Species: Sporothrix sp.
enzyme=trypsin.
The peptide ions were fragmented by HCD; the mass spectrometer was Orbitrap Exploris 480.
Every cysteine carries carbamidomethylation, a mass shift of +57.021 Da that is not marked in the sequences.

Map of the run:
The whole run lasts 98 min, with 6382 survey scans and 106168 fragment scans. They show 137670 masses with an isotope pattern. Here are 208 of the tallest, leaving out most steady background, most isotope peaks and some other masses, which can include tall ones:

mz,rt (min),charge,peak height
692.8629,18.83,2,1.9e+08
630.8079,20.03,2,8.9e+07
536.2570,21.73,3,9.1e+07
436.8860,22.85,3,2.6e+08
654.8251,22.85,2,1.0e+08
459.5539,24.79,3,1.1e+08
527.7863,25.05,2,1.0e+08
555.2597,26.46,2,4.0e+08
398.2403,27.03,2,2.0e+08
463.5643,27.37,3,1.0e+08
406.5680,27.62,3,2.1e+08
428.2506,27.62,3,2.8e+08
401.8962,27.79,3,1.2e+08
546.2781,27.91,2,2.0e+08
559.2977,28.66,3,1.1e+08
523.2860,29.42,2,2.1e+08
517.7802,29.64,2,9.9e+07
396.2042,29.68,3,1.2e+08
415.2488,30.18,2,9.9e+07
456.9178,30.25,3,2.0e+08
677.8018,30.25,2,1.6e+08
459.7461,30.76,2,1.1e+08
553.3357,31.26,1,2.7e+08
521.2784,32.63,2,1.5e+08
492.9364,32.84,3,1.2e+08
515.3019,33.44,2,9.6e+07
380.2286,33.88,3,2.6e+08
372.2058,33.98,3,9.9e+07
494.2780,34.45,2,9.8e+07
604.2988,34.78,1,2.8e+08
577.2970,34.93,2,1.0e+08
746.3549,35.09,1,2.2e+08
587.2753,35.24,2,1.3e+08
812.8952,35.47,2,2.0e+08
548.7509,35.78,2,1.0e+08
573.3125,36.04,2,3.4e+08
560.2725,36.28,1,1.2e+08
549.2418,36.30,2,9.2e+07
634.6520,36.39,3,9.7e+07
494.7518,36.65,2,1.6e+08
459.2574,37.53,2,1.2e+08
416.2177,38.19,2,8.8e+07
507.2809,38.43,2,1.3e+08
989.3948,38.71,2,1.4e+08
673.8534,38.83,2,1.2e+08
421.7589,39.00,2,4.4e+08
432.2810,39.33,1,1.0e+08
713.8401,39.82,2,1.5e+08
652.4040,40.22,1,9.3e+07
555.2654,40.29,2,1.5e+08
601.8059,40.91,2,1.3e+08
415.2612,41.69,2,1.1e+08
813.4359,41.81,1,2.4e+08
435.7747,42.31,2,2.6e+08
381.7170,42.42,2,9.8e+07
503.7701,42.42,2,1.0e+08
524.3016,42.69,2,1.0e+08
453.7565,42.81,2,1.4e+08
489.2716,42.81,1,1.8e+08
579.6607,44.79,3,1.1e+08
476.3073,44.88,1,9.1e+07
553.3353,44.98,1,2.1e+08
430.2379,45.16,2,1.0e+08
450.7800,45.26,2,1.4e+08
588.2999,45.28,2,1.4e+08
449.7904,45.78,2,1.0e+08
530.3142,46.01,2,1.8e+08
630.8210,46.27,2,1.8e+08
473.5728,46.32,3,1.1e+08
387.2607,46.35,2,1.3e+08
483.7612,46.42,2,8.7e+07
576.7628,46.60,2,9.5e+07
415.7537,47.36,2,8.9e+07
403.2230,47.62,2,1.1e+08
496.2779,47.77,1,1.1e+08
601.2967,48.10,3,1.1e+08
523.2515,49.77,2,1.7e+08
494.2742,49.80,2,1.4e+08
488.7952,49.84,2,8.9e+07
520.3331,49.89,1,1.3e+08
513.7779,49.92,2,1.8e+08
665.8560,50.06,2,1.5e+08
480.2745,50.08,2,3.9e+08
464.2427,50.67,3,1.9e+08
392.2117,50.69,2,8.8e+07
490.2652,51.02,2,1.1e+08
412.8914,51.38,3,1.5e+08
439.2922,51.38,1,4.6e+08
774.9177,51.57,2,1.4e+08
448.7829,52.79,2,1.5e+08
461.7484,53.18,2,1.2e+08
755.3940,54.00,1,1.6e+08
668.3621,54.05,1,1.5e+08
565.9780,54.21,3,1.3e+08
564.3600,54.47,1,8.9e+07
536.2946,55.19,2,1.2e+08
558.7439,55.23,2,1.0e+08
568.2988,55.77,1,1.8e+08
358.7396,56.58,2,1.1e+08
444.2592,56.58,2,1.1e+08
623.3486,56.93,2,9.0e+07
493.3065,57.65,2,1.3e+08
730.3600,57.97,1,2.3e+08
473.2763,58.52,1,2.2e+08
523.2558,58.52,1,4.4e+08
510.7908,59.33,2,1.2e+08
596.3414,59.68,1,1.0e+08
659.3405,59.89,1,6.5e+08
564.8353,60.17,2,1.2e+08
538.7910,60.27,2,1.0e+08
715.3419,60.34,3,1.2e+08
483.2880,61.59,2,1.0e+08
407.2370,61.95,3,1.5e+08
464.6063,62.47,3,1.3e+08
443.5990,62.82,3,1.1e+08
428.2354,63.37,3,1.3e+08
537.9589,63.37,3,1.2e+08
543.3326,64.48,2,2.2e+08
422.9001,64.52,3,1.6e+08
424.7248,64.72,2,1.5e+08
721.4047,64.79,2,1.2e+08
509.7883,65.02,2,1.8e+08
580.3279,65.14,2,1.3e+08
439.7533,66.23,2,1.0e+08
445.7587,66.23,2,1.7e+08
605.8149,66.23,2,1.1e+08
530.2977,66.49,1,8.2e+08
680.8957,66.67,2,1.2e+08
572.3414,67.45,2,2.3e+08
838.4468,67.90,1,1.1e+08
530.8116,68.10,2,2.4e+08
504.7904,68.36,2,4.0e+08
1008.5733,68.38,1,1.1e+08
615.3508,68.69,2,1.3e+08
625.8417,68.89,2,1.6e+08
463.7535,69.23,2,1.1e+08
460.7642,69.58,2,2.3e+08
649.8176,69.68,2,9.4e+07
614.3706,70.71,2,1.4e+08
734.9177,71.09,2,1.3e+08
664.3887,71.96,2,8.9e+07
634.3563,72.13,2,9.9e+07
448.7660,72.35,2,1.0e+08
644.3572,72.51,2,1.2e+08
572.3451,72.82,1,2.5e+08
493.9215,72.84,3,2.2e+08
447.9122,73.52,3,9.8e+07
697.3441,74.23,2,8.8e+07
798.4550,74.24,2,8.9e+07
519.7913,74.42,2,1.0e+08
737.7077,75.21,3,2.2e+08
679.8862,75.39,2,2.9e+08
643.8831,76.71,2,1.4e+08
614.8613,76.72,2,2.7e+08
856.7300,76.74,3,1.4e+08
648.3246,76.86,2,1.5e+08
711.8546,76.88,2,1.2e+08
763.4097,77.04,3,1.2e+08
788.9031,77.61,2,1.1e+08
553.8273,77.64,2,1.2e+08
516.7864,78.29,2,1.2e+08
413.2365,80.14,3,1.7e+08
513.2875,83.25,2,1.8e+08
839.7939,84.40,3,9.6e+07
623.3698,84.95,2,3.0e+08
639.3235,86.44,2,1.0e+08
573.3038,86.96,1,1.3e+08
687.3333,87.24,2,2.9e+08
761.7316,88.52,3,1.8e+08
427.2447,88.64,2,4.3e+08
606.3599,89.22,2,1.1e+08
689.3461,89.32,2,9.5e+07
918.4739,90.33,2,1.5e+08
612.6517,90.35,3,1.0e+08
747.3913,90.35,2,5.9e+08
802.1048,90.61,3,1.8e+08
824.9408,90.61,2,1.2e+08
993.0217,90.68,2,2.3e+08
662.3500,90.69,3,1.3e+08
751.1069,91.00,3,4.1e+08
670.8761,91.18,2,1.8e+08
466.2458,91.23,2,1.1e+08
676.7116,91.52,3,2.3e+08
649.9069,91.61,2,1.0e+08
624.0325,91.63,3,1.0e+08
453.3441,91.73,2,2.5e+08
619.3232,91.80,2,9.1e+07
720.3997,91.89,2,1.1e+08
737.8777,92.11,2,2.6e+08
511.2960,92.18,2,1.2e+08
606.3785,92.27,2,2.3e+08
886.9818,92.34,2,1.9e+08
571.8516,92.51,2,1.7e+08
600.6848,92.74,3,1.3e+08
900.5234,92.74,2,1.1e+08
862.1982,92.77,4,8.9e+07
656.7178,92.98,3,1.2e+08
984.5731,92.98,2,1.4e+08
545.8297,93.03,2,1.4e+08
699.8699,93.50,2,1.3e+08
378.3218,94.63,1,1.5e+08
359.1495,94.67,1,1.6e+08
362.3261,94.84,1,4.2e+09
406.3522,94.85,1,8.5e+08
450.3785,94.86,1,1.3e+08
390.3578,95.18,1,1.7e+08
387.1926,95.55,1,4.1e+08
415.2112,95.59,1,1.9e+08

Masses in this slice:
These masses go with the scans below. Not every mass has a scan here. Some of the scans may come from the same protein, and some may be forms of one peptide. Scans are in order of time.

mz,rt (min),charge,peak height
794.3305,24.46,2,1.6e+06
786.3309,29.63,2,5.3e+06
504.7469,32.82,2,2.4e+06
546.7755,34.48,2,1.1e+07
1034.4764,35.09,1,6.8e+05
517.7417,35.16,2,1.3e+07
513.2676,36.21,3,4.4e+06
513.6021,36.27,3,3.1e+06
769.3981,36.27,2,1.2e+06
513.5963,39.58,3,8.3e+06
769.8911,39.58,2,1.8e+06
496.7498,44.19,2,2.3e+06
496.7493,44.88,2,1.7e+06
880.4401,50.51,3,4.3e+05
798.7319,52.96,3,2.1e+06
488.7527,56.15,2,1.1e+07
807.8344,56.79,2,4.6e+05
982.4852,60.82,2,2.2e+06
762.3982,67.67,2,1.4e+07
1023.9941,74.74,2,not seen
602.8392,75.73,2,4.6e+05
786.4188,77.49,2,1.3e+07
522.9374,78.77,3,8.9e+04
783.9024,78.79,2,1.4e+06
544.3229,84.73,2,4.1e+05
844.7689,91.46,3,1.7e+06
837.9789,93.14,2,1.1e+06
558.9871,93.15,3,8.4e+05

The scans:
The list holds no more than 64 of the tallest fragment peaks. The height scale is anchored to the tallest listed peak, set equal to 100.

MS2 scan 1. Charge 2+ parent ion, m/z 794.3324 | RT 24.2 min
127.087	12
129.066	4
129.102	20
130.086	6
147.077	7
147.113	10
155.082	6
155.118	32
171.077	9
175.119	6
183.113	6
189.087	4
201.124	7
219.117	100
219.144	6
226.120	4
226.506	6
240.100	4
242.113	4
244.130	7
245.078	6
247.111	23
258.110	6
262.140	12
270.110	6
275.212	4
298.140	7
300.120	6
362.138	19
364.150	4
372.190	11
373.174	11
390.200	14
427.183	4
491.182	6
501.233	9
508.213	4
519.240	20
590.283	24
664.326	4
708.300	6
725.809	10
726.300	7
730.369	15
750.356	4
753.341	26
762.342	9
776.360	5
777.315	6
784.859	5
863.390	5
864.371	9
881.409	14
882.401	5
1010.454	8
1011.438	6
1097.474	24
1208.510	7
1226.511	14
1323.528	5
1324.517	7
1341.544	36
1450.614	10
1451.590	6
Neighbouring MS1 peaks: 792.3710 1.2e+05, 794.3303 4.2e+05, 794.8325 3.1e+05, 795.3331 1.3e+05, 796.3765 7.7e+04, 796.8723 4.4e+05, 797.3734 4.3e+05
Fragment matches: 129.102 = y1-H2O, 130.086 = y1-NH3, 147.113 = y1, 183.113 = b2-CH4SO, 219.117 = a2, 240.100 = EQ-H2O internal, 244.130 = y2-H2O, 245.078 = DE internal, 247.111 = b2, 258.110 = EQ internal, 262.140 = y2, 298.140 = b3-CH4SO, 362.138 = b3, 364.150 = YAE internal, 372.190 = y3-H2O, 373.174 = y3-NH3, 390.200 = y3, 427.183 = b4-CH4SO, 491.182 = b4, 501.233 = y4-H2O, 519.240 = y4, 590.283 = y5, 753.341 = y6, 863.390 = y7-H2O, 864.371 = y7-NH3, 881.409 = y7, 1010.454 = y8, 1097.474 = y9, 1208.510 = y10-H2O, 1226.511 = y10, 1323.528 = y11-H2O, 1324.517 = y11-NH3, 1341.544 = y11
Candidates, best first:
1. M(ox)VDESEQYAEQDK (99%)
Protein: Hsp70 ATPase ssc1 (SSC1, A0ABP0ALM7, Sporothrix eucalyptigena)

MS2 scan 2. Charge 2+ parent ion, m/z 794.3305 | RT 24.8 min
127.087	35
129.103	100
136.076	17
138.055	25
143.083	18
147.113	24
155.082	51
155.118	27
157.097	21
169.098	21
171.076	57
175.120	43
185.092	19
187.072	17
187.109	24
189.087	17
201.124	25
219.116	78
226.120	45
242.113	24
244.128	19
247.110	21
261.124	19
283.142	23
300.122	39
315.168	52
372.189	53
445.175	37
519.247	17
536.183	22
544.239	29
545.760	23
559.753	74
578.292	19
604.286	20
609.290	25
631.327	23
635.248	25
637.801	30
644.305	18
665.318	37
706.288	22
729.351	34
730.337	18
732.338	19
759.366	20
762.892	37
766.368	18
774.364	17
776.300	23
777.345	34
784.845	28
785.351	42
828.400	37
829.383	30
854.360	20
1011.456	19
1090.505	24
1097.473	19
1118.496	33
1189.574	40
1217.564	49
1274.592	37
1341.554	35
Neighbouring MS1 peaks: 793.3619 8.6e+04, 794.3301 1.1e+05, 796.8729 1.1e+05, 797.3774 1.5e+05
Same precursor as scan 1. Recurring here: scan 1's b2, y1, y4, y9 and y11.
Fragment matches: 129.103 = y1-H2O, 136.076 = imm. Y, 147.113 = y1, 219.116 = a2, 244.128 = y2-H2O, 247.110 = b2, 372.189 = y3-H2O, 519.247 = y4, 1097.473 = y9, 1341.554 = y11
Candidates, best first:
1. M(ox)VDESEQYAEQDK (90%)
Protein: Hsp70 ATPase ssc1 (SSC1, A0ABP0ALM7, Sporothrix eucalyptigena)

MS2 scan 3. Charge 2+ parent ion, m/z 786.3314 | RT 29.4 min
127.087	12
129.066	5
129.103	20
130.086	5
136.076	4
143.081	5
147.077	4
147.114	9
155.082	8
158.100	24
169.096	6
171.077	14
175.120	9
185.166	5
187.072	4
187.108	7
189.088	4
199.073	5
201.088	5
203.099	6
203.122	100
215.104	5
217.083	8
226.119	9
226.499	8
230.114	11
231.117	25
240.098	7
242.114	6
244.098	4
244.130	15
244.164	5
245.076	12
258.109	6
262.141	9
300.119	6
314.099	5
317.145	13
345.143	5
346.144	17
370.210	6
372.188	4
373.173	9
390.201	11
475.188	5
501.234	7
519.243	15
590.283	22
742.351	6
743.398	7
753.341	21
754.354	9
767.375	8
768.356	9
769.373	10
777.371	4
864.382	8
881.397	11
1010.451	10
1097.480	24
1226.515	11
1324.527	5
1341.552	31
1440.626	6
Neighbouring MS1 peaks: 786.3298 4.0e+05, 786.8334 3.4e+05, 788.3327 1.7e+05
Compared with scan 2, the neutral mass is about 16.00 Da lighter. The peaks in common include that scan's y1, y4, y9 and y11. Moved by the same mass: scan 2's b2 to 231.117.
Fragment matches: 129.103 = y1-H2O, 130.086 = y1-NH3, 136.076 = imm. Y, 147.114 = y1, 187.108 = VD-CO internal, 189.088 = ES-CO internal, 199.073 = ES-H2O internal, 201.088 = AE internal, 203.122 = a2, 215.104 = VD internal, 217.083 = ES internal, 230.114 = EQ-CO internal, 231.117 = b2, 240.098 = EQ-H2O internal, 244.130 = y2-H2O, 245.076 = DE internal, 258.109 = EQ internal, 262.141 = y2, 345.143 = SEQ internal, 346.144 = b3, 372.188 = y3-H2O, 373.173 = y3-NH3, 390.201 = y3, 475.188 = b4, 501.234 = y4-H2O, 519.243 = y4, 590.283 = y5, 753.341 = y6, 864.382 = y7-NH3, 881.397 = y7, 1010.451 = y8, 1097.480 = y9, 1226.515 = y10, 1324.527 = y11-NH3, 1341.552 = y11, 1440.626 = y12
Candidates, best first:
1. MVDESEQYAEQDK (99%)
Protein: Hsp70 ATPase ssc1 (SSC1, A0ABP0ALM7, Sporothrix eucalyptigena)

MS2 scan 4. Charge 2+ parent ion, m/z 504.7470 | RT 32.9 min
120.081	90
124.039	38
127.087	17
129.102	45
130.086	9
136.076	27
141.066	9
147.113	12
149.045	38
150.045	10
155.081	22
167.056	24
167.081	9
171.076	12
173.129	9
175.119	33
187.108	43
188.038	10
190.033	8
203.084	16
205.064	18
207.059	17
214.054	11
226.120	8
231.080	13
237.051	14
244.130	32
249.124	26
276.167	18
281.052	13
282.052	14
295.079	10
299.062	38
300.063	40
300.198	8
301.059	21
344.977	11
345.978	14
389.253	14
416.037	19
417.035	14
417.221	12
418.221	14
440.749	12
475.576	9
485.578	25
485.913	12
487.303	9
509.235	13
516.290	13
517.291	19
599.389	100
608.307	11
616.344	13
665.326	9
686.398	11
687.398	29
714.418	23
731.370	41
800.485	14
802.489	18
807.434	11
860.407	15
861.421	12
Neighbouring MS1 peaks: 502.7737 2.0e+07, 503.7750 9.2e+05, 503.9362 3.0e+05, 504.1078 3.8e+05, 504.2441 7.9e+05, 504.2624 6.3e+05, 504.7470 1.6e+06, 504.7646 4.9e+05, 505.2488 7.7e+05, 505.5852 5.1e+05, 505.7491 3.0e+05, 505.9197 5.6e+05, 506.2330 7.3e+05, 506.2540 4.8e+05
Fragment matches: 175.119 = y1, 231.080 = b2-CH4SO, 276.167 = y2, 295.079 = b2, 300.198 = y5²⁺, 389.253 = y3, 599.389 = y5, 714.418 = y6
Candidates, best first:
1. M(ox)M(ox)DPLITR (99%)
Protein: Hsp70 ATPase ssc1 (SSC1, A0ABP0ALM7, Sporothrix eucalyptigena)

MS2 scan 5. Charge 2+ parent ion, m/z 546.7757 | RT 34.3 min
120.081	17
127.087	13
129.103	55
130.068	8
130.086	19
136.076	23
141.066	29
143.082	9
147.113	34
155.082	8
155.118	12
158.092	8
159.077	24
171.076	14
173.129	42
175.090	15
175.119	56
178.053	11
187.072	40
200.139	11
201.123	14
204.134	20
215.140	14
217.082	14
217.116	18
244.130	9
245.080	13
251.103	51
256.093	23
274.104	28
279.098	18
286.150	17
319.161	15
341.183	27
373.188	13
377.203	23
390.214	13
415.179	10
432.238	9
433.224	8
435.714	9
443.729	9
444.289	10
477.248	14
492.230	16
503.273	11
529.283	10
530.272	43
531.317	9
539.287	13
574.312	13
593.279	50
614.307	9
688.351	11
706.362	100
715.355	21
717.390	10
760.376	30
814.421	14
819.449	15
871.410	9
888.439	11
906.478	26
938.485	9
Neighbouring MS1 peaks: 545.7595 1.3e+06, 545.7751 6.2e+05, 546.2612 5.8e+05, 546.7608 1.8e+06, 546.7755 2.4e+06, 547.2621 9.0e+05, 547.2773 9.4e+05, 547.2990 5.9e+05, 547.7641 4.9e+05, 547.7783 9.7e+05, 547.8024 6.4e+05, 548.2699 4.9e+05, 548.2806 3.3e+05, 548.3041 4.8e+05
Fragment matches: 129.103 = y1-H2O, 130.086 = y1-NH3, 147.113 = y1, 159.077 = a2, 187.072 = b2, 256.093 = b3-H2O, 274.104 = b3, 377.203 = y3, 492.230 = y4, 593.279 = y5, 688.351 = y6-H2O, 706.362 = y6, 819.449 = y7, 906.478 = y8
Candidates, best first:
1. ADSILTDTEK (99%)
Protein: Hsp70 ATPase ssc1 (SSC1, A0ABP0ALM7, Sporothrix eucalyptigena)

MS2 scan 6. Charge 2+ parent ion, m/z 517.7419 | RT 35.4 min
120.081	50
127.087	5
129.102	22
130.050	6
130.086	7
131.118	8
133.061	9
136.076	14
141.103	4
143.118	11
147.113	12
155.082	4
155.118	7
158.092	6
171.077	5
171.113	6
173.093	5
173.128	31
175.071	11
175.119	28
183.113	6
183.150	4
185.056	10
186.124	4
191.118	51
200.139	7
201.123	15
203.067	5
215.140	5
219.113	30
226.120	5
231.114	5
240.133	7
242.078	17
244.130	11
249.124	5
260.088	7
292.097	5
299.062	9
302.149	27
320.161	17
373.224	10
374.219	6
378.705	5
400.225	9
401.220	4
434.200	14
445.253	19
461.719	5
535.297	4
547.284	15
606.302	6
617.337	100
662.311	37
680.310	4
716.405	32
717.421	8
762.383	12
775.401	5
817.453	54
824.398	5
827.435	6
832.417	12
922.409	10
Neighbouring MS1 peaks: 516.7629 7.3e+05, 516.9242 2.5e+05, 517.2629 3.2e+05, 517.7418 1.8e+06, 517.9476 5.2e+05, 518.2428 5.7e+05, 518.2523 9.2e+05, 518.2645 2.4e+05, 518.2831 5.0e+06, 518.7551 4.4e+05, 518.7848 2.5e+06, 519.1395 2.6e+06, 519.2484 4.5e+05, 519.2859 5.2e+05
Fragment matches: 158.092 = y1-NH3, 175.071 = a2, 175.119 = y1, 185.056 = b2-H2O, 203.067 = b2, 242.078 = b3-H2O, 260.088 = b3, 434.200 = y4, 547.284 = y5, 662.311 = y6, 775.401 = y7, 832.417 = y8
Candidates, best first:
1. DSGLDLSGDR (95%)
Protein: a variant or close relative of Hsp70 ATPase ssc1 (SSC1, A0ABP0ALM7, Sporothrix eucalyptigena)

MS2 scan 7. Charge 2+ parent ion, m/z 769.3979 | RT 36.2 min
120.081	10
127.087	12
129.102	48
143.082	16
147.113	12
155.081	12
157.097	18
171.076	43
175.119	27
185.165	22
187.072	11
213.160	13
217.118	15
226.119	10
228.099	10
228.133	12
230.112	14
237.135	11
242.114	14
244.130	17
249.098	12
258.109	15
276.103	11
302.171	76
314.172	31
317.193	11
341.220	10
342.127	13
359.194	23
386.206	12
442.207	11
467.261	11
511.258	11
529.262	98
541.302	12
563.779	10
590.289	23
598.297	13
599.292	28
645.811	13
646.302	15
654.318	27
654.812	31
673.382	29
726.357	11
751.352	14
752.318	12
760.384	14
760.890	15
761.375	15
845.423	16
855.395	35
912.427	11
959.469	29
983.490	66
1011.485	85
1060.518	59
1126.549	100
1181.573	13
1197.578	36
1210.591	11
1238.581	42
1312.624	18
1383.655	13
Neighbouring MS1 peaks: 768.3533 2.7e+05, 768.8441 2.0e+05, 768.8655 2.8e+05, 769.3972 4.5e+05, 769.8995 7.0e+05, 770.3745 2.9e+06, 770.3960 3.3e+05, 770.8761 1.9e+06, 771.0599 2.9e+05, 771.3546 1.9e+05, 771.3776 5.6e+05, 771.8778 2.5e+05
Fragment matches: 175.119 = y1, 185.165 = a2, 213.160 = b2, 317.193 = y3, 341.220 = b3, 590.289 = y11-H2O²⁺, 599.292 = y11²⁺, 654.318 = y12-H2O²⁺, 654.812 = y12-NH3²⁺, 673.382 = y6, 760.890 = p-NH3²⁺, 845.423 = y8, 959.469 = y9, 1060.518 = y10, 1197.578 = y11
Candidates, best first:
1. IVQHTNGDAWVAAR (99%)
Protein: Hsp70 ATPase ssc1 (SSC1, A0ABP0ALM7, Sporothrix eucalyptigena)

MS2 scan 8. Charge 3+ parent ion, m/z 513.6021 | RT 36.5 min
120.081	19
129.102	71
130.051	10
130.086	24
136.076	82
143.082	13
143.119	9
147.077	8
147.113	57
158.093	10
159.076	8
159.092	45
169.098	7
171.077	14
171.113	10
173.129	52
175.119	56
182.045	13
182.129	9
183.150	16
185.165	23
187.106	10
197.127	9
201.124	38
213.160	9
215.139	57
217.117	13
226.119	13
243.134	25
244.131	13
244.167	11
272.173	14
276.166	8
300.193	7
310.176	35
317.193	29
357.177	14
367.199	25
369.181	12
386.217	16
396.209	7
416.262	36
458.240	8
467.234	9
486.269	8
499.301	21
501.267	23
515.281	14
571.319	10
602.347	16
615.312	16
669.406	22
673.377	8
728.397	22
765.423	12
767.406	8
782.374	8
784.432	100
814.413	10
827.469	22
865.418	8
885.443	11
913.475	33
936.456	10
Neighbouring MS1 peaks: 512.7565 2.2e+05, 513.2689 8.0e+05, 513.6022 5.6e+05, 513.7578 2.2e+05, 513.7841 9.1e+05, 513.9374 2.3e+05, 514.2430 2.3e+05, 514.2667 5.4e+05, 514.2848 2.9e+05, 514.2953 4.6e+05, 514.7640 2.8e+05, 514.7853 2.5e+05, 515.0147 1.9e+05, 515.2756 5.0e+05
Fragment matches: 158.093 = y1-NH3, 159.092 = imm. W, 175.119 = y1, 185.165 = a2, 213.160 = b2, 317.193 = y3, 416.262 = y4, 602.347 = y5, 673.377 = y6, 865.418 = b8, 936.456 = b9
Candidates, best first:
1. IVQHTNGDAWVAAR as its M+1 isotope (90%)
Protein: Hsp70 ATPase ssc1 (SSC1, A0ABP0ALM7, Sporothrix eucalyptigena)

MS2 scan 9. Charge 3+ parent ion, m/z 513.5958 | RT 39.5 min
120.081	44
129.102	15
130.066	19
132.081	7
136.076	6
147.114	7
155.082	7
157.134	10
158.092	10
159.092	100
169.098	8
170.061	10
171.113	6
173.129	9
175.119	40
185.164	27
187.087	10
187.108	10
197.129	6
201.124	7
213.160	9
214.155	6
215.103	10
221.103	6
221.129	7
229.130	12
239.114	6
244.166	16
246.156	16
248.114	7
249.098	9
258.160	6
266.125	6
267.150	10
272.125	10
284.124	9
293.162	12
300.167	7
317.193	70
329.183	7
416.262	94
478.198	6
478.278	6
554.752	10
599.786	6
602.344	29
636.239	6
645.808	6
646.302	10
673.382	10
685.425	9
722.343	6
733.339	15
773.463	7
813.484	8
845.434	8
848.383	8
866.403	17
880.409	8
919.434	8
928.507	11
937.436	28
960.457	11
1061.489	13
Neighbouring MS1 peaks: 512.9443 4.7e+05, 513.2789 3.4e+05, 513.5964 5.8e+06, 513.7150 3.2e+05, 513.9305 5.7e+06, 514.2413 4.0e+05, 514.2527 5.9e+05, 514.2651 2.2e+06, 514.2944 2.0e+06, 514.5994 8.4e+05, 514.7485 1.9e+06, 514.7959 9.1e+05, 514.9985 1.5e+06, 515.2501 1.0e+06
Relative to scan 7, this peptide measures about 0.98 Da heavier. Shared peaks include that scan's b2, y1, y3, y6 and y8. Shifted by that mass, divided by the ion's charge: that scan's y9 to 960.457, y10 to 1061.489, y11²⁺ to 599.786.
Fragment matches: 158.092 = y1-NH3, 159.092 = imm. W, 171.113 = VA internal, 175.119 = y1, 185.164 = a2, 213.160 = b2, 221.103 = HT-H2O internal, 229.130 = y2-NH3, 239.114 = HT internal, 246.156 = y2, 266.125 = QH internal, 293.162 = y5-NH3²⁺, 300.167 = y3-NH3, 317.193 = y3, 416.262 = y4, 478.278 = b4, 599.786 = y11²⁺, 602.344 = y5, 673.382 = y6, 845.434 = y8, 848.383 = b8-H2O, 866.403 = b8, 919.434 = b9-H2O, 937.436 = b9, 960.457 = y9, 1061.489 = y10
Candidates, best first:
1. IVQHTN(deam)GDAWVAAR (98%)
Protein: Hsp70 ATPase ssc1 (SSC1, A0ABP0ALM7, Sporothrix eucalyptigena)

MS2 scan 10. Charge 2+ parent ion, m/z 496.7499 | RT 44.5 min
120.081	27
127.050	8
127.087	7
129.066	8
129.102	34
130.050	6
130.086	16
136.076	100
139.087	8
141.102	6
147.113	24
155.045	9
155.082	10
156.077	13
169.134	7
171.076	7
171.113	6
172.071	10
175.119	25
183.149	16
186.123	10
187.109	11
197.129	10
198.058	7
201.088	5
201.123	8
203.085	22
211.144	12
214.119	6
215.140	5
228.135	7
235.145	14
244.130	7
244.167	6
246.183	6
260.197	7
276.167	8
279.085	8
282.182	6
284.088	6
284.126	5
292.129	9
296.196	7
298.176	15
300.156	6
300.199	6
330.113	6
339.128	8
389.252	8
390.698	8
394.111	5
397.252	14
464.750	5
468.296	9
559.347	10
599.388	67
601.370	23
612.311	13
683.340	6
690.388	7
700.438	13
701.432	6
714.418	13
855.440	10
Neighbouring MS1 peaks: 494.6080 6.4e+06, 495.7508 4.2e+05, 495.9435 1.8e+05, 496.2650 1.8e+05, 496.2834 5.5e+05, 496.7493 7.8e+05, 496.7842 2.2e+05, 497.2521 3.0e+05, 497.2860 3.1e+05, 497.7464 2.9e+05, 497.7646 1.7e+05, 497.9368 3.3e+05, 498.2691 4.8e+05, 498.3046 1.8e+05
Compared with scan 4, this peptide measures about 15.99 Da lighter. Recurring here: that scan's y1, y2, y3, y5, y5²⁺ and y6. Moved by the same mass: that scan's b2 to 279.085.
Fragment matches: 175.119 = y1, 276.167 = y2, 279.085 = b2, 300.199 = y5²⁺, 330.113 = b3-CH4SO, 389.252 = y3, 394.111 = b3, 464.750 = p-CH4SO²⁺, 599.388 = y5, 714.418 = y6
Candidates, best first:
1. M(ox)MDPLITR (55%)
2. MM(ox)DPLITR (45%)
Protein: Hsp70 ATPase ssc1 (SSC1, A0ABP0ALM7, Sporothrix eucalyptigena)

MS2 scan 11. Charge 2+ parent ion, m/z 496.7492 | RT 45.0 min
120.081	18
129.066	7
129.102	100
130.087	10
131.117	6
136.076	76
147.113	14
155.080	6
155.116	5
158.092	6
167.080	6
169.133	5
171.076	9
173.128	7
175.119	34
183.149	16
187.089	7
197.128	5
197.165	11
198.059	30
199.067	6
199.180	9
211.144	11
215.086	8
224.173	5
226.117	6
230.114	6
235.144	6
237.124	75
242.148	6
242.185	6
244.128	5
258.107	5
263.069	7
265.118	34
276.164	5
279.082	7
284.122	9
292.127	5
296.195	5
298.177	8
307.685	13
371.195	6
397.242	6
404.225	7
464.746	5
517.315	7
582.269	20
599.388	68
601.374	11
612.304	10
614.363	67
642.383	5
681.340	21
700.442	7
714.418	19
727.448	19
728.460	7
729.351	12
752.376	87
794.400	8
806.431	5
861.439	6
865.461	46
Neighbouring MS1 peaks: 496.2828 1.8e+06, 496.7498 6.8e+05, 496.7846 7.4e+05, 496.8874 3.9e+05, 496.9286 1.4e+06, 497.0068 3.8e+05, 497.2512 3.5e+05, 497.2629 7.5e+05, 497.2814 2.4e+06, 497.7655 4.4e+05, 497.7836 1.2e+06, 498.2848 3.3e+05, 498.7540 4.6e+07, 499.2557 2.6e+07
Relative to scan 4, the neutral mass is about 16.00 Da lighter. Recurring here: scan 4's y1, y2, y5 and y6. Moved by the same mass: that scan's b2 to 279.082.
Fragment matches: 158.092 = y1-NH3, 175.119 = y1, 215.086 = b2-CH4SO, 276.164 = y2, 279.082 = b2, 464.746 = p-CH4SO²⁺, 599.388 = y5, 714.418 = y6, 861.439 = y7
Candidates, best first:
1. MM(ox)DPLITR (60%)
2. M(ox)MDPLITR (30%)
Protein: Hsp70 ATPase ssc1 (SSC1, A0ABP0ALM7, Sporothrix eucalyptigena)

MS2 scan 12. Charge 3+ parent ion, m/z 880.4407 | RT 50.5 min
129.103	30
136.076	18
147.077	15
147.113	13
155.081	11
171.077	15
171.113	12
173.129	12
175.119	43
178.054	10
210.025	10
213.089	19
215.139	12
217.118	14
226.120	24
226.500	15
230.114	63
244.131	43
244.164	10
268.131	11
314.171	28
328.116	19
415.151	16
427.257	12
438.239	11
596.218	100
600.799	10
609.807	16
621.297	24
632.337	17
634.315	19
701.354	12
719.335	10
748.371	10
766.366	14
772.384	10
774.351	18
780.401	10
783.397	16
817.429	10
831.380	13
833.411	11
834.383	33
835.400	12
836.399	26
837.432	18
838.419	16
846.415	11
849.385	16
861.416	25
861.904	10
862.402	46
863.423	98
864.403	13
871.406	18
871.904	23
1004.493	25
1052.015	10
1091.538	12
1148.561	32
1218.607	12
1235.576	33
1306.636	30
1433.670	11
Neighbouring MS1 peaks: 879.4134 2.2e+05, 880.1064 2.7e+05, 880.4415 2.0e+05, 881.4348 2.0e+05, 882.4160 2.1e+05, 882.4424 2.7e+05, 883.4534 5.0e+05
Fragment matches: 175.119 = y1, 226.120 = b2-H2O, 244.131 = b2, 600.799 = b11-H2O²⁺, 609.807 = b11²⁺, 632.337 = y5, 701.354 = y14-H2O²⁺, 817.429 = y16²⁺, 834.383 = y7, 1004.493 = y9, 1091.538 = y10, 1148.561 = y11, 1218.607 = b11, 1235.576 = y12, 1306.636 = y13
Candidates, best first:
1. DKSTNKDQSITIASGSGLSDSEIQR as its M+2 isotope (90%)
Protein: Hsp70 ATPase ssc1 (SSC1, A0ABP0ALM7, Sporothrix eucalyptigena)

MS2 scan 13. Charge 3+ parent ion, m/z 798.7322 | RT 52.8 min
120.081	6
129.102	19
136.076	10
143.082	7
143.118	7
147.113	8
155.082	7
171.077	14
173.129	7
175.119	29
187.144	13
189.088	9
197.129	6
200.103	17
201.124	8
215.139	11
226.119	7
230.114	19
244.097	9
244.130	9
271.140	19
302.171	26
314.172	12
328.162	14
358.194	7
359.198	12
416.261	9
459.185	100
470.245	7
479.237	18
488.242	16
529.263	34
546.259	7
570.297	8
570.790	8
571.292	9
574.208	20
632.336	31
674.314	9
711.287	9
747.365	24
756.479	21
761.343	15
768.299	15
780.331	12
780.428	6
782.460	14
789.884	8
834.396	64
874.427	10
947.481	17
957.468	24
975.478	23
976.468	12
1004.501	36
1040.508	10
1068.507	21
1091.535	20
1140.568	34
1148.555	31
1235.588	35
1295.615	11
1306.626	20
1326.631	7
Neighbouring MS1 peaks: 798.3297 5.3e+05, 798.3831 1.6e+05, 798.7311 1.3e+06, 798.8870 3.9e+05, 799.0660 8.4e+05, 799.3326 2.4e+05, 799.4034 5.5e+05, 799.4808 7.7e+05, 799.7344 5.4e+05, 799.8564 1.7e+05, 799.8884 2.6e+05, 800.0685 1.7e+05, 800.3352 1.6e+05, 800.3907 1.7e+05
Fragment matches: 171.077 = b2-H2O, 173.129 = SI-CO internal, 175.119 = y1, 187.144 = IT-CO internal, 189.088 = b2, 197.129 = IT-H2O internal, 201.124 = SI internal, 215.139 = IT internal, 244.130 = KD internal, 302.171 = SIT internal, 416.261 = y3, 479.237 = b9-H2O²⁺, 488.242 = b9²⁺, 571.292 = b11-H2O²⁺, 632.336 = y5, 674.314 = b6, 747.365 = y6, 761.343 = b7, 834.396 = y7, 874.427 = b8, 947.481 = y8, 957.468 = b9-H2O, 975.478 = b9, 1004.501 = y9, 1091.535 = y10, 1148.555 = y11, 1235.588 = y12, 1306.626 = y13
Candidates, best first:
1. STNKDQSITIASGSGLSDSEIQR (99%)
Protein: Hsp70 ATPase ssc1 (SSC1, A0ABP0ALM7, Sporothrix eucalyptigena)

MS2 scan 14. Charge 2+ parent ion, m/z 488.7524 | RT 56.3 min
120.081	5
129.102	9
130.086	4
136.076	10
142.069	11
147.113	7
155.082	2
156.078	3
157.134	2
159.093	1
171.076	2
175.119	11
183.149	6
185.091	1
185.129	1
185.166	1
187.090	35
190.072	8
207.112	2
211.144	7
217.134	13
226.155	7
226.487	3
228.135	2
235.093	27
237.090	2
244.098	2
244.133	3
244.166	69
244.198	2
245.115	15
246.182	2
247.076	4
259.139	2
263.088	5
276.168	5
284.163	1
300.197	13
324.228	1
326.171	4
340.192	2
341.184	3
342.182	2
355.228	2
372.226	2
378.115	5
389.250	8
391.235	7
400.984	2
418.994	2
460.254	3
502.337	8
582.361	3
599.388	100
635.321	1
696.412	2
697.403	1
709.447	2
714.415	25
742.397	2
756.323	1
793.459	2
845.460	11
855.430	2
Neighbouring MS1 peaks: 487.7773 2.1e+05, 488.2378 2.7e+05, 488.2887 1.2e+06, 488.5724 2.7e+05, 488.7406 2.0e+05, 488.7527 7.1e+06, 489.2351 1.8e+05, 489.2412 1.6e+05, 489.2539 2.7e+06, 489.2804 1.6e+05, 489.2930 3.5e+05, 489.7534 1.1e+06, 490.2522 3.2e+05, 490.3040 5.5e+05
Compared with scan 4, this peptide measures about 31.99 Da lighter. Shared peaks include scan 4's y1, y2, y3, y5, y5²⁺ and y6. Shifted by that mass: scan 4's b2 to 263.088.
Fragment matches: 175.119 = y1, 183.149 = PL-CO internal, 211.144 = PL internal, 235.093 = a2, 247.076 = MD internal, 259.139 = y2-NH3, 263.088 = b2, 276.168 = y2, 300.197 = y5²⁺, 324.228 = PLI internal, 326.171 = DPL internal, 372.226 = y3-NH3, 378.115 = b3, 389.250 = y3, 502.337 = y4, 582.361 = y5-NH3, 599.388 = y5, 696.412 = y6-H2O, 714.415 = y6, 845.460 = y7
Candidates, best first:
1. MMDPLITR (99%)
Protein: Hsp70 ATPase ssc1 (SSC1, A0ABP0ALM7, Sporothrix eucalyptigena)

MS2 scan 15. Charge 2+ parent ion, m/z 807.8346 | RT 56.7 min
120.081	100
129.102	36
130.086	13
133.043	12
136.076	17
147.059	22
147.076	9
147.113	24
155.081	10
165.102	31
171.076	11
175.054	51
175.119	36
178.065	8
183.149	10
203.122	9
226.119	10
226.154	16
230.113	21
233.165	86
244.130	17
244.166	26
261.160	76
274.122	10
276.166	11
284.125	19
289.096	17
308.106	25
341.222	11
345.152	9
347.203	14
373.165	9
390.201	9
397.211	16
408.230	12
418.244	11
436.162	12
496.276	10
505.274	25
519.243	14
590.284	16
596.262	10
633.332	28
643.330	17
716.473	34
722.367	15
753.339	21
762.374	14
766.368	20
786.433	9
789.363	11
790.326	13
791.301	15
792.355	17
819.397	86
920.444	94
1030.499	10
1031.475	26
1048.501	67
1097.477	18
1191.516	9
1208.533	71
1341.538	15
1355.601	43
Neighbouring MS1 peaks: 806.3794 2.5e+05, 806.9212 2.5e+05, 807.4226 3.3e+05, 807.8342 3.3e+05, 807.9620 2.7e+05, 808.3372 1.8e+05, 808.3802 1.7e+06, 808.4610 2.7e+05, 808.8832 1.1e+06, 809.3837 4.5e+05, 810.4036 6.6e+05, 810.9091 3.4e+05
Against scan 3, the neutral mass is about 43.01 Da heavier. The peaks in common include scan 3's y1, y3, y4, y5, y6, y9 and y11. Shifted by that mass: that scan's b2 to 274.122.
Fragment matches: 129.102 = y1-H2O, 130.086 = y1-NH3, 136.076 = imm. Y, 147.059 = a1, 147.113 = y1, 175.054 = b1, 244.130 = y2-H2O, 274.122 = b2, 373.165 = y3-NH3, 390.201 = y3, 519.243 = y4, 590.284 = y5, 753.339 = y6, 1097.477 = y9, 1341.538 = y11
Candidates, best first:
1. (carb)-MVDESEQYAEQDK (90%)
Protein: Hsp70 ATPase ssc1 (SSC1, A0ABP0ALM7, Sporothrix eucalyptigena)

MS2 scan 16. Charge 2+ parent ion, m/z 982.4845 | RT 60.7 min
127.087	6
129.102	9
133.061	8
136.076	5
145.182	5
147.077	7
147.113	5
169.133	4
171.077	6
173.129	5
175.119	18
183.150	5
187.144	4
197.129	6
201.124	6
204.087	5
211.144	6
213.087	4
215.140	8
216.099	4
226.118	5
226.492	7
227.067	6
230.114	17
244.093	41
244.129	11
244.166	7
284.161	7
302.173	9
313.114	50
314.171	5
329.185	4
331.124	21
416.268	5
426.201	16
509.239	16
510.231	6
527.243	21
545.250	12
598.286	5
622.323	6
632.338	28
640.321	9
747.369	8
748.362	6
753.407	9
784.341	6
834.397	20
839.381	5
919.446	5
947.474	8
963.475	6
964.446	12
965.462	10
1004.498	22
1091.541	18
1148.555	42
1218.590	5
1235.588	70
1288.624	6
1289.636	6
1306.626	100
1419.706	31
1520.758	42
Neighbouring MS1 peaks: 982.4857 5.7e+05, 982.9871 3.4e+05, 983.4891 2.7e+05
Relative to scan 13, this peptide measures about 430.22 Da lighter. The peaks in common include that scan's y6, y7, y8, y9, y10, y11, y12 and y13. Shifted by that mass: that scan's b6 to 244.093 (b2 here), b7 to 331.124 (b3 here), b9 to 545.250 (b5 here).
Fragment matches: 173.129 = SI-CO internal, 175.119 = y1, 187.144 = IT-CO internal, 197.129 = IT-H2O internal, 201.124 = SI internal, 215.140 = IT internal, 216.099 = a2, 227.067 = b2-NH3, 244.093 = b2, 284.161 = SIT-H2O internal, 302.173 = SIT internal, 313.114 = b3-H2O, 329.185 = QSI internal, 331.124 = b3, 416.268 = y3, 426.201 = b4-H2O, 527.243 = b5-H2O, 545.250 = b5, 632.338 = y5, 747.369 = y6, 834.397 = y7, 947.474 = y8, 1004.498 = y9, 1091.541 = y10, 1148.555 = y11, 1235.588 = y12, 1288.624 = y13-H2O, 1289.636 = y13-H2O isotope, 1306.626 = y13, 1419.706 = y14, 1520.758 = y15
Candidates, best first:
1. DQSITIASGSGLSDSEIQR (99%)
Protein: Hsp70 ATPase ssc1 (SSC1, A0ABP0ALM7, Sporothrix eucalyptigena)

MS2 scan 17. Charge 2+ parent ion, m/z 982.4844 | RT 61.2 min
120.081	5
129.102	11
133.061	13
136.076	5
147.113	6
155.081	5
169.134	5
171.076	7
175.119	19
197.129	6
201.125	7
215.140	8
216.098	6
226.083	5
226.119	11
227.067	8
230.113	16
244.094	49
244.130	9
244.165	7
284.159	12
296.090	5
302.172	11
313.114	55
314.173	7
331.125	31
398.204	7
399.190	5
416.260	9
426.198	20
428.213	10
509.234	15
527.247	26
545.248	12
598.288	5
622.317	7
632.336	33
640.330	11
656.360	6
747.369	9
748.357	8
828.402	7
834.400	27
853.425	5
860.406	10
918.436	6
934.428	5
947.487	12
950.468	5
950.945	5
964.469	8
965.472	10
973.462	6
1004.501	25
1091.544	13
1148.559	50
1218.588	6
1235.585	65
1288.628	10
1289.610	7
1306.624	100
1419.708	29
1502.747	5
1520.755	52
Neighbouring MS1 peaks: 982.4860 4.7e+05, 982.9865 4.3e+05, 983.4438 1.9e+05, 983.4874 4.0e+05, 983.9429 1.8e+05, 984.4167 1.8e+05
The same precursor as scan 16. Recurring here: scan 16's y8, y9, y10, y11, y12, y13, y14 and y15.
Fragment matches: 175.119 = y1, 197.129 = IT-H2O internal, 201.125 = SI internal, 215.140 = IT internal, 216.098 = a2, 226.083 = b2-H2O, 227.067 = b2-NH3, 244.094 = b2, 284.159 = SIT-H2O internal, 302.172 = SIT internal, 313.114 = b3-H2O, 331.125 = b3, 416.260 = y3, 426.198 = b4-H2O, 527.247 = b5-H2O, 545.248 = b5, 632.336 = y5, 640.330 = b6-H2O, 747.369 = y6, 834.400 = y7, 947.487 = y8, 1004.501 = y9, 1091.544 = y10, 1148.559 = y11, 1235.585 = y12, 1288.628 = y13-H2O, 1289.610 = y13-NH3, 1306.624 = y13, 1419.708 = y14, 1502.747 = y15-H2O, 1520.755 = y15
Candidates, best first:
1. DQSITIASGSGLSDSEIQR (99%)
Protein: Hsp70 ATPase ssc1 (SSC1, A0ABP0ALM7, Sporothrix eucalyptigena)

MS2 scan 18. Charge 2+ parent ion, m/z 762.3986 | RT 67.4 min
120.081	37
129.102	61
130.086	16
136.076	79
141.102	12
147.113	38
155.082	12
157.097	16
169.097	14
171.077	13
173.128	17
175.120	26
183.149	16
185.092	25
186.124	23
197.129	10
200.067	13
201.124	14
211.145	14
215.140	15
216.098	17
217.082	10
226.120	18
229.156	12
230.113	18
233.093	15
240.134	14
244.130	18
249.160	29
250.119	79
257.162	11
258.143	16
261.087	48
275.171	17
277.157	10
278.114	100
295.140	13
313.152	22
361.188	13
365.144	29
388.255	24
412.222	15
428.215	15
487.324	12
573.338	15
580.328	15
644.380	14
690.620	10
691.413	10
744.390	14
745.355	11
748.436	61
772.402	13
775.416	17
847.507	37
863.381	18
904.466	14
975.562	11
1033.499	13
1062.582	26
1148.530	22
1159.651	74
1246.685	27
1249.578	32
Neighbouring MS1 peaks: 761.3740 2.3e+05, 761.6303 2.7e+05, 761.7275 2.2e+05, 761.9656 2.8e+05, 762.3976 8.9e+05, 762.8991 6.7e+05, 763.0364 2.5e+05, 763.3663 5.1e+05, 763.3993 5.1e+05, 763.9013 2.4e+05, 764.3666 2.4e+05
Fragment matches: 120.081 = imm. F, 129.102 = y1-H2O, 130.086 = y1-NH3, 136.076 = imm. Y, 147.113 = y1, 157.097 = VG internal, 185.092 = SP internal, 216.098 = SQ internal, 250.119 = a2, 257.162 = y2-H2O, 258.143 = y2-NH3, 261.087 = b2-NH3, 275.171 = y2, 278.114 = b2, 295.140 = PSQ-H2O internal, 313.152 = PSQ internal, 361.188 = VGGF internal, 365.144 = b3, 388.255 = y3, 412.222 = PSQV internal, 487.324 = y4, 580.328 = y11²⁺, 691.413 = y6, 748.436 = y7, 847.507 = y8, 975.562 = y9, 1159.651 = y11, 1246.685 = y12
Candidates, best first:
1. NYSPSQVGGFVLQK (99%)
Protein: Hsp70 ATPase ssc1 (SSC1, A0ABP0ALM7, Sporothrix eucalyptigena)

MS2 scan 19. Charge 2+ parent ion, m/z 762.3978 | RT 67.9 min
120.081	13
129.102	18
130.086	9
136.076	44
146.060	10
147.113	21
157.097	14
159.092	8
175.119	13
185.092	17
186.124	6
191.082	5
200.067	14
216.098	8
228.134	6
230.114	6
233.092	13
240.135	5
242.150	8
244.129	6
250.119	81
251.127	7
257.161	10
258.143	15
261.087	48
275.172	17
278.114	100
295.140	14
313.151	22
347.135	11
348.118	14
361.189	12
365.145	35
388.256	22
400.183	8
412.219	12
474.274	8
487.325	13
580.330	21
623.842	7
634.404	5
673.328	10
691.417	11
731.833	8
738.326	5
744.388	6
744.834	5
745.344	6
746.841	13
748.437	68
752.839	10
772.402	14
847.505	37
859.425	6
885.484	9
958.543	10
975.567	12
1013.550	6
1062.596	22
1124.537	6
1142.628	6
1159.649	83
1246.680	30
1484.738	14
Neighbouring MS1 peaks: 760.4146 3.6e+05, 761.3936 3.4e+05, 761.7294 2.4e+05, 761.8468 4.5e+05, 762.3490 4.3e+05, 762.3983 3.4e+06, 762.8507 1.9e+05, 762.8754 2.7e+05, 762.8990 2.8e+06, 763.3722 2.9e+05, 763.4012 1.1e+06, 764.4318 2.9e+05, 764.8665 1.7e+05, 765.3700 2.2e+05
The same precursor as scan 18. Shared peaks include that scan's y4, y6, y7, y8, y9, y11, y11²⁺ and y12.
Fragment matches: 120.081 = imm. F, 129.102 = y1-H2O, 130.086 = y1-NH3, 136.076 = imm. Y, 147.113 = y1, 157.097 = VG internal, 185.092 = SP internal, 216.098 = SQ internal, 228.134 = QV internal, 242.150 = LQ internal, 250.119 = a2, 257.161 = y2-H2O, 258.143 = y2-NH3, 261.087 = b2-NH3, 275.172 = y2, 278.114 = b2, 295.140 = PSQ-H2O internal, 313.151 = PSQ internal, 347.135 = b3-H2O, 348.118 = b3-NH3, 361.189 = VGGF internal, 365.145 = b3, 388.256 = y3, 400.183 = SPSQ internal, 412.219 = PSQV internal, 487.325 = y4, 580.330 = y11²⁺, 623.842 = y12²⁺, 691.417 = y6, 748.437 = y7, 847.505 = y8, 958.543 = y9-NH3, 975.567 = y9, 1062.596 = y10, 1142.628 = y11-NH3, 1159.649 = y11, 1246.680 = y12
Candidates, best first:
1. NYSPSQVGGFVLQK (99%)
Protein: Hsp70 ATPase ssc1 (SSC1, A0ABP0ALM7, Sporothrix eucalyptigena)

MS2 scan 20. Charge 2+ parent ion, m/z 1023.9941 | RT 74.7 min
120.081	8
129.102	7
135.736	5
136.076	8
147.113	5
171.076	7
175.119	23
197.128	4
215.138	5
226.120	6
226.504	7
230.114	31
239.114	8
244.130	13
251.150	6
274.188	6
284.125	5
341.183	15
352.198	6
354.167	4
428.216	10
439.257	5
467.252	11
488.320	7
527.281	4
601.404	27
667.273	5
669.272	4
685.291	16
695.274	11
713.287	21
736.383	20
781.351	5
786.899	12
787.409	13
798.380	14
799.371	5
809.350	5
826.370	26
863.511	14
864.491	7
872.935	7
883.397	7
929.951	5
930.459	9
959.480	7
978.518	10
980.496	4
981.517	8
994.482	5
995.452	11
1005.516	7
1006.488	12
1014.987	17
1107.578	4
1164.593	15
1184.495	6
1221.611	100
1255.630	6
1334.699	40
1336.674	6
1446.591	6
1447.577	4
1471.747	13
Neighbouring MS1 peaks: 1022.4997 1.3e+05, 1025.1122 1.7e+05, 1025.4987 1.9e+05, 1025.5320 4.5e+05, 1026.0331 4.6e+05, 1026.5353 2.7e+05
Fragment matches: 120.081 = imm. F, 171.076 = b2-H2O, 175.119 = y1, 197.128 = IT-H2O internal, 215.138 = IT internal, 239.114 = TH internal, 251.150 = HL internal, 274.188 = y2, 352.198 = THL internal, 488.320 = y4, 601.404 = y5, 685.291 = a7, 695.274 = b7-H2O, 713.287 = b7, 736.383 = y13²⁺, 786.899 = y14²⁺, 798.380 = a8, 809.350 = b8-NH3, 826.370 = b8, 863.511 = y7, 872.935 = y16²⁺, 883.397 = b9, 929.951 = y17²⁺, 930.459 = y17²⁺ isotope, 978.518 = y8, 1014.987 = p-H2O²⁺, 1107.578 = y9, 1164.593 = y10, 1184.495 = b12, 1221.611 = y11, 1334.699 = y12, 1446.591 = b14, 1471.747 = y13
Candidates, best first:
1. STNGDTHLGGEDFDITLVR (99%)
Protein: Hsp70 ATPase ssc1 (SSC1, A0ABP0ALM7, Sporothrix eucalyptigena)

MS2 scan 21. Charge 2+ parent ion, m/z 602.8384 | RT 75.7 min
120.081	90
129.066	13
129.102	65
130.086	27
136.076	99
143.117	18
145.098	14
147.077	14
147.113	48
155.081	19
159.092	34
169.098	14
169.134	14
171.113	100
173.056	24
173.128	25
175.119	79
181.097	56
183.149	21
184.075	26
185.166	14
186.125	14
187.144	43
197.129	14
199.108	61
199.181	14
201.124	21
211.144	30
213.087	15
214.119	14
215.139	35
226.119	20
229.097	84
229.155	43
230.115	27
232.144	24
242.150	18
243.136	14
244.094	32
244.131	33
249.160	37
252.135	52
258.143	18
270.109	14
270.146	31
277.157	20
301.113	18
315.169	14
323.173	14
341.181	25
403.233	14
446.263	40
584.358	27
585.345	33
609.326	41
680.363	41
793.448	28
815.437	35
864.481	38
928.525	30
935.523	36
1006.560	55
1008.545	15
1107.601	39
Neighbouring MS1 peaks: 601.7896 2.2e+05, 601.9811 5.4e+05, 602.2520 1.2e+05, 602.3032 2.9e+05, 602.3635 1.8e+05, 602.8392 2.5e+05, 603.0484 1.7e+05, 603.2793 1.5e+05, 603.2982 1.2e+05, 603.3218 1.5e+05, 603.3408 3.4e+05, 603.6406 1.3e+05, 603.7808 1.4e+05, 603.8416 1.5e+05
Fragment matches: 129.102 = y1-H2O, 130.086 = y1-NH3, 136.076 = imm. Y, 147.113 = y1, 171.113 = a2, 181.097 = b2-H2O, 199.108 = b2, 214.119 = AAA internal, 215.139 = LE-CO internal, 226.119 = TAA-H2O internal, 242.150 = a3, 243.136 = LE internal, 244.131 = TAA internal, 252.135 = b3-H2O, 258.143 = y2-H2O, 270.146 = b3, 315.169 = TAAA internal, 323.173 = b4-H2O, 341.181 = b4, 446.263 = y4, 609.326 = y5, 680.363 = y6, 793.448 = y7, 864.481 = y8, 935.523 = y9, 1006.560 = y10, 1107.601 = y11
Candidates, best first:
1. PTAAALAYGLEK (90%)
Protein: Hsp70 ATPase ssc1 (SSC1, A0ABP0ALM7, Sporothrix eucalyptigena)

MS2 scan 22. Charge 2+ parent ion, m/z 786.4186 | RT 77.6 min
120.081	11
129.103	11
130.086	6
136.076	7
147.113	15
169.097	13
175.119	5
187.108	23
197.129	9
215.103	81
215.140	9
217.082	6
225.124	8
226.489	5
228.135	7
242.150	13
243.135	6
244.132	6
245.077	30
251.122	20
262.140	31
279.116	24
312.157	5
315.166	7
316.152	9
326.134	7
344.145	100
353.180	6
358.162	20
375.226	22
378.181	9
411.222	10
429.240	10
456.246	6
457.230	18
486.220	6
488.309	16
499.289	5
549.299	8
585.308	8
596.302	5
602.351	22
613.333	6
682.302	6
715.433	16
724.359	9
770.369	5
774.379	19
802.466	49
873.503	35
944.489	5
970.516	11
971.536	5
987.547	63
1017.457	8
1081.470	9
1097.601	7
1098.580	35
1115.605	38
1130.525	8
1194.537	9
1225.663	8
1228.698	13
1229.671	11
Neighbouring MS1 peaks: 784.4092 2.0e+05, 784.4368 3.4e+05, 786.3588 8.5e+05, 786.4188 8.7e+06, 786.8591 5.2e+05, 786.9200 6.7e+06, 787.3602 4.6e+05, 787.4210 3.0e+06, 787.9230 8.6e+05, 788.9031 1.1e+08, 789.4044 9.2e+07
Fragment matches: 129.103 = y1-H2O, 130.086 = y1-NH3, 147.113 = y1, 187.108 = a2, 215.103 = b2, 215.140 = EL-CO internal, 217.082 = DE-CO internal, 225.124 = EL-H2O internal, 228.135 = LN internal, 242.150 = LQ internal, 243.135 = EL internal, 244.132 = y2-H2O, 245.077 = DE internal, 262.140 = y2, 315.166 = SLN internal, 316.152 = a3, 326.134 = b3-H2O, 344.145 = b3, 358.162 = DEL internal, 375.226 = y3, 456.246 = NLLD internal, 457.230 = b4, 486.220 = DELQ internal, 488.309 = y4, 549.299 = y10-H2O²⁺, 602.351 = y5, 682.302 = b6-NH3, 715.433 = y6, 770.369 = b7, 802.466 = y7, 873.503 = y8, 970.516 = y9-NH3, 987.547 = y9, 1097.601 = y10-H2O, 1098.580 = y10-NH3, 1115.605 = y10, 1228.698 = y11
Candidates, best first:
1. VDELQNASLNLLDK (99%)
Protein: Hsp70 ATPase ssc1 (SSC1, A0ABP0ALM7, Sporothrix eucalyptigena)

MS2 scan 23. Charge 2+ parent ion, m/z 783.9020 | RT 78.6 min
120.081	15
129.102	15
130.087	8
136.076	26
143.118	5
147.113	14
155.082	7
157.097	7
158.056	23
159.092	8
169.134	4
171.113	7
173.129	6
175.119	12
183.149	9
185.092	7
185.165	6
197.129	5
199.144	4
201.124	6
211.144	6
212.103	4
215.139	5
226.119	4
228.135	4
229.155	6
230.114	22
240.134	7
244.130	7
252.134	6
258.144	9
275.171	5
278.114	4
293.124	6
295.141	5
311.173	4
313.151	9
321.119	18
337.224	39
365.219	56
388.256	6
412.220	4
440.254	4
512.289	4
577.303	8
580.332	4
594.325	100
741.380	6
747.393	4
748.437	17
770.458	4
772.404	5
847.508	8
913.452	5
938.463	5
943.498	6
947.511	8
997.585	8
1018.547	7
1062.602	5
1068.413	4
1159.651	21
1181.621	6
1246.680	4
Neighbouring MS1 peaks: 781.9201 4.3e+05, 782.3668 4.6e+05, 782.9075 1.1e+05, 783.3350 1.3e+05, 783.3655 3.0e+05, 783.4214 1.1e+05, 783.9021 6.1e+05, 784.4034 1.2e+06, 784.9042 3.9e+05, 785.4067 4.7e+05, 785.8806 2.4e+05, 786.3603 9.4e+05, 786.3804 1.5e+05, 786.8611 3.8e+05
Relative to scan 18, this peptide measures about 43.01 Da heavier. Shared peaks include scan 18's y1, y2, y3, y7, y8, y11, y11²⁺ and y12. Moved by the same mass: scan 18's b2 to 321.119.
Fragment matches: 120.081 = imm. F, 129.102 = y1-H2O, 130.087 = y1-NH3, 136.076 = imm. Y, 147.113 = y1, 158.056 = b1, 258.144 = y2-NH3, 275.171 = y2, 293.124 = a2, 295.141 = PSQ-H2O internal, 313.151 = PSQ internal, 321.119 = b2, 388.256 = y3, 412.220 = PSQV internal, 580.332 = y11²⁺, 748.437 = y7, 847.508 = y8, 1062.602 = y10, 1159.651 = y11, 1246.680 = y12
Candidates, best first:
1. (carb)-NYSPSQVGGFVLQK (90%)
Protein: Hsp70 ATPase ssc1 (SSC1, A0ABP0ALM7, Sporothrix eucalyptigena)

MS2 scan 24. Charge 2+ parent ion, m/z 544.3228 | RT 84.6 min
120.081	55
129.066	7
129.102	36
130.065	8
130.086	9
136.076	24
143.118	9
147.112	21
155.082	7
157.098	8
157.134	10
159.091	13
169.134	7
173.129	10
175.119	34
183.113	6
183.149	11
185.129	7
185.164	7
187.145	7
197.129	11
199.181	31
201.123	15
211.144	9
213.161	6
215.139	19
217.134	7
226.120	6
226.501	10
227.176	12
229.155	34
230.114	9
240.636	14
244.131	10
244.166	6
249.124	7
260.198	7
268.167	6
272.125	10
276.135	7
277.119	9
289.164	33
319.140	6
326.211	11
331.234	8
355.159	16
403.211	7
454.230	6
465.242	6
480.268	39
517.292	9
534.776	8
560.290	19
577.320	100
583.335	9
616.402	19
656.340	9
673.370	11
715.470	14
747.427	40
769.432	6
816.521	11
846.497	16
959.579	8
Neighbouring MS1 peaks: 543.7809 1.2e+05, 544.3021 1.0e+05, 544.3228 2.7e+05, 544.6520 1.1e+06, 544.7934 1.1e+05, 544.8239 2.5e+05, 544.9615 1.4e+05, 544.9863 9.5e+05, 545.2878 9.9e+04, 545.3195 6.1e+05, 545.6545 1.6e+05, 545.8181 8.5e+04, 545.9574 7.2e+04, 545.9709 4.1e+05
Fragment matches: 175.119 = y1, 268.167 = GIP internal, 289.164 = y5²⁺, 403.211 = PPAH internal, 480.268 = y4, 560.290 = y5-NH3, 577.320 = y5, 747.427 = y7, 846.497 = y8, 959.579 = y9
Candidates, best first:
1. QLVGIPPAHR (99%)
Protein: Hsp70 ATPase ssc1 (SSC1, A0ABP0ALM7, Sporothrix eucalyptigena)

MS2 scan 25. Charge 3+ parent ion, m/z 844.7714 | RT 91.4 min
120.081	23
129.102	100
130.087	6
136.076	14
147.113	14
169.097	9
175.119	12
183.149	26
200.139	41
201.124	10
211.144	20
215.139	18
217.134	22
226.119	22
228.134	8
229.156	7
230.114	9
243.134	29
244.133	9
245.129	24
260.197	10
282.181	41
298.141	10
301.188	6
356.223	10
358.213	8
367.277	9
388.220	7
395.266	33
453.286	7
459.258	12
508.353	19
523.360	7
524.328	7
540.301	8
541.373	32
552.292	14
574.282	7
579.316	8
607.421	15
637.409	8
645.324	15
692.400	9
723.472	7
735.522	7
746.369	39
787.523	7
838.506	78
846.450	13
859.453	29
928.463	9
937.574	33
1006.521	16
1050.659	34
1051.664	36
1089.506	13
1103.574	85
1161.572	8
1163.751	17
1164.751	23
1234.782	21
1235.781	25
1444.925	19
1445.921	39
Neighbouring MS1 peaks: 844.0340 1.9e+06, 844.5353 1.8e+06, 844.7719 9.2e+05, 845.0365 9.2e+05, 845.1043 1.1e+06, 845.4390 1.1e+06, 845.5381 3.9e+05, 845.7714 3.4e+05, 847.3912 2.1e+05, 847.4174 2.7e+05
Fragment matches: 120.081 = imm. F, 129.102 = y1-H2O, 130.087 = y1-NH3, 147.113 = y1, 215.139 = a2, 243.134 = b2, 301.188 = y3, 358.213 = LPF internal, 388.220 = y4, 459.258 = y5, 552.292 = y11²⁺, 574.282 = y6, 645.324 = y7, 746.369 = y8, 859.453 = y9, 1006.521 = y10, 1089.506 = b10, 1103.574 = y11
Candidates, best first:
1. IELSSSQQTDINLPFITADASGPK (99%)
Protein: Hsp70 ATPase ssc1 (SSC1, A0ABP0ALM7, Sporothrix eucalyptigena)

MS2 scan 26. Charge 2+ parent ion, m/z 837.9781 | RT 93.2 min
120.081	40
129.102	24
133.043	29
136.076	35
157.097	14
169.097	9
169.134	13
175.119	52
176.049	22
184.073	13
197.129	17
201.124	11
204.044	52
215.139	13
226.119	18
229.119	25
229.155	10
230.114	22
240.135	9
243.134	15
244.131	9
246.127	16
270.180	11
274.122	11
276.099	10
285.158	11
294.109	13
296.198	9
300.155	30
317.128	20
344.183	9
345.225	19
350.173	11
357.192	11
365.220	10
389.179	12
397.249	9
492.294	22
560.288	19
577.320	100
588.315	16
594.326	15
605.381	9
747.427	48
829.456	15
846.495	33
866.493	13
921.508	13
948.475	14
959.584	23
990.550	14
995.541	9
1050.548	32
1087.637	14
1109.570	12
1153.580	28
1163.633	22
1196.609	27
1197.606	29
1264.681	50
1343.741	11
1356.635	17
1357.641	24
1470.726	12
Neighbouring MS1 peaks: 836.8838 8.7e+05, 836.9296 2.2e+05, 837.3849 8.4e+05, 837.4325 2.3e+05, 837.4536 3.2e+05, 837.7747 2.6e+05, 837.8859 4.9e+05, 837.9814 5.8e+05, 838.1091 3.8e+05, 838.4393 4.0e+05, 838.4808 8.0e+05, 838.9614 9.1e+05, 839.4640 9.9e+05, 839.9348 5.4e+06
Against scan 24, this peptide measures about 587.31 Da heavier. Shared peaks include that scan's y1, y5, y7, y8 and y9.
Fragment matches: 120.081 = imm. F, 129.102 = a1, 157.097 = b1, 175.119 = y1, 270.180 = b2, 285.158 = LGN internal, 365.220 = GIPP internal, 560.288 = y5-NH3, 577.320 = y5, 588.315 = b5, 747.427 = y7, 829.456 = b7, 846.495 = y8, 959.584 = y9, 1087.637 = y10
Candidates, best first:
1. (carb)-LLGNFQLVGIPPAHR (90%)
Protein: Hsp70 ATPase ssc1 (SSC1, A0ABP0ALM7, Sporothrix eucalyptigena)

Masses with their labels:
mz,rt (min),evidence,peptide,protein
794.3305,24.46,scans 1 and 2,M(ox)VDESEQYAEQDK,SSC1
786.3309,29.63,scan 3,MVDESEQYAEQDK,SSC1
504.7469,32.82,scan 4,M(ox)M(ox)DPLITR,SSC1
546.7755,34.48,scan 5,ADSILTDTEK,SSC1
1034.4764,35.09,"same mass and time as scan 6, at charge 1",DSGLDLSGDR,a variant or close relative of SSC1
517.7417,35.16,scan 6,DSGLDLSGDR,a variant or close relative of SSC1
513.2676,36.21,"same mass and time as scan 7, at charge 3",IVQHTNGDAWVAAR,SSC1
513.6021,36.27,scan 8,IVQHTNGDAWVAAR as its M+1 isotope,SSC1
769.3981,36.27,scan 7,IVQHTNGDAWVAAR,SSC1
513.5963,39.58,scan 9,IVQHTN(deam)GDAWVAAR,SSC1
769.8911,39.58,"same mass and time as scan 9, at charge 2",IVQHTN(deam)GDAWVAAR,SSC1
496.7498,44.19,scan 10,M(ox)MDPLITR (site uncertain),SSC1
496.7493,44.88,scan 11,MM(ox)DPLITR (site uncertain),SSC1
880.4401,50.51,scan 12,DKSTNKDQSITIASGSGLSDSEIQR as its M+2 isotope,SSC1
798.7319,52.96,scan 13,STNKDQSITIASGSGLSDSEIQR,SSC1
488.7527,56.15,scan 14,MMDPLITR,SSC1
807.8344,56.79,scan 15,(carb)-MVDESEQYAEQDK,SSC1
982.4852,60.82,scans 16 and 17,DQSITIASGSGLSDSEIQR,SSC1
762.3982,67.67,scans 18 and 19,NYSPSQVGGFVLQK,SSC1
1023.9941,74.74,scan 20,STNGDTHLGGEDFDITLVR,SSC1
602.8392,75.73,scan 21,PTAAALAYGLEK,SSC1
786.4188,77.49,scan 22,VDELQNASLNLLDK,SSC1
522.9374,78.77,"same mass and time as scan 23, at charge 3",(carb)-NYSPSQVGGFVLQK,SSC1
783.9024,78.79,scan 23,(carb)-NYSPSQVGGFVLQK,SSC1
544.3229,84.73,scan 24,QLVGIPPAHR,SSC1
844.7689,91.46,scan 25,IELSSSQQTDINLPFITADASGPK,SSC1
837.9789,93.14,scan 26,(carb)-LLGNFQLVGIPPAHR,SSC1
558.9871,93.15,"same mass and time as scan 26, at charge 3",(carb)-LLGNFQLVGIPPAHR,SSC1

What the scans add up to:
- Scans 1, 2, 3, 4, 5, 6, 7, 8, 9, 10, 11, 12, 13, 14, 15, 16, 17, 18, 19, 20, 21, 22, 23, 24, 25 and 26: 15 peptides of Hsp70 ATPase ssc1 (SSC1, A0ABP0ALM7, Sporothrix eucalyptigena) or of its close relatives.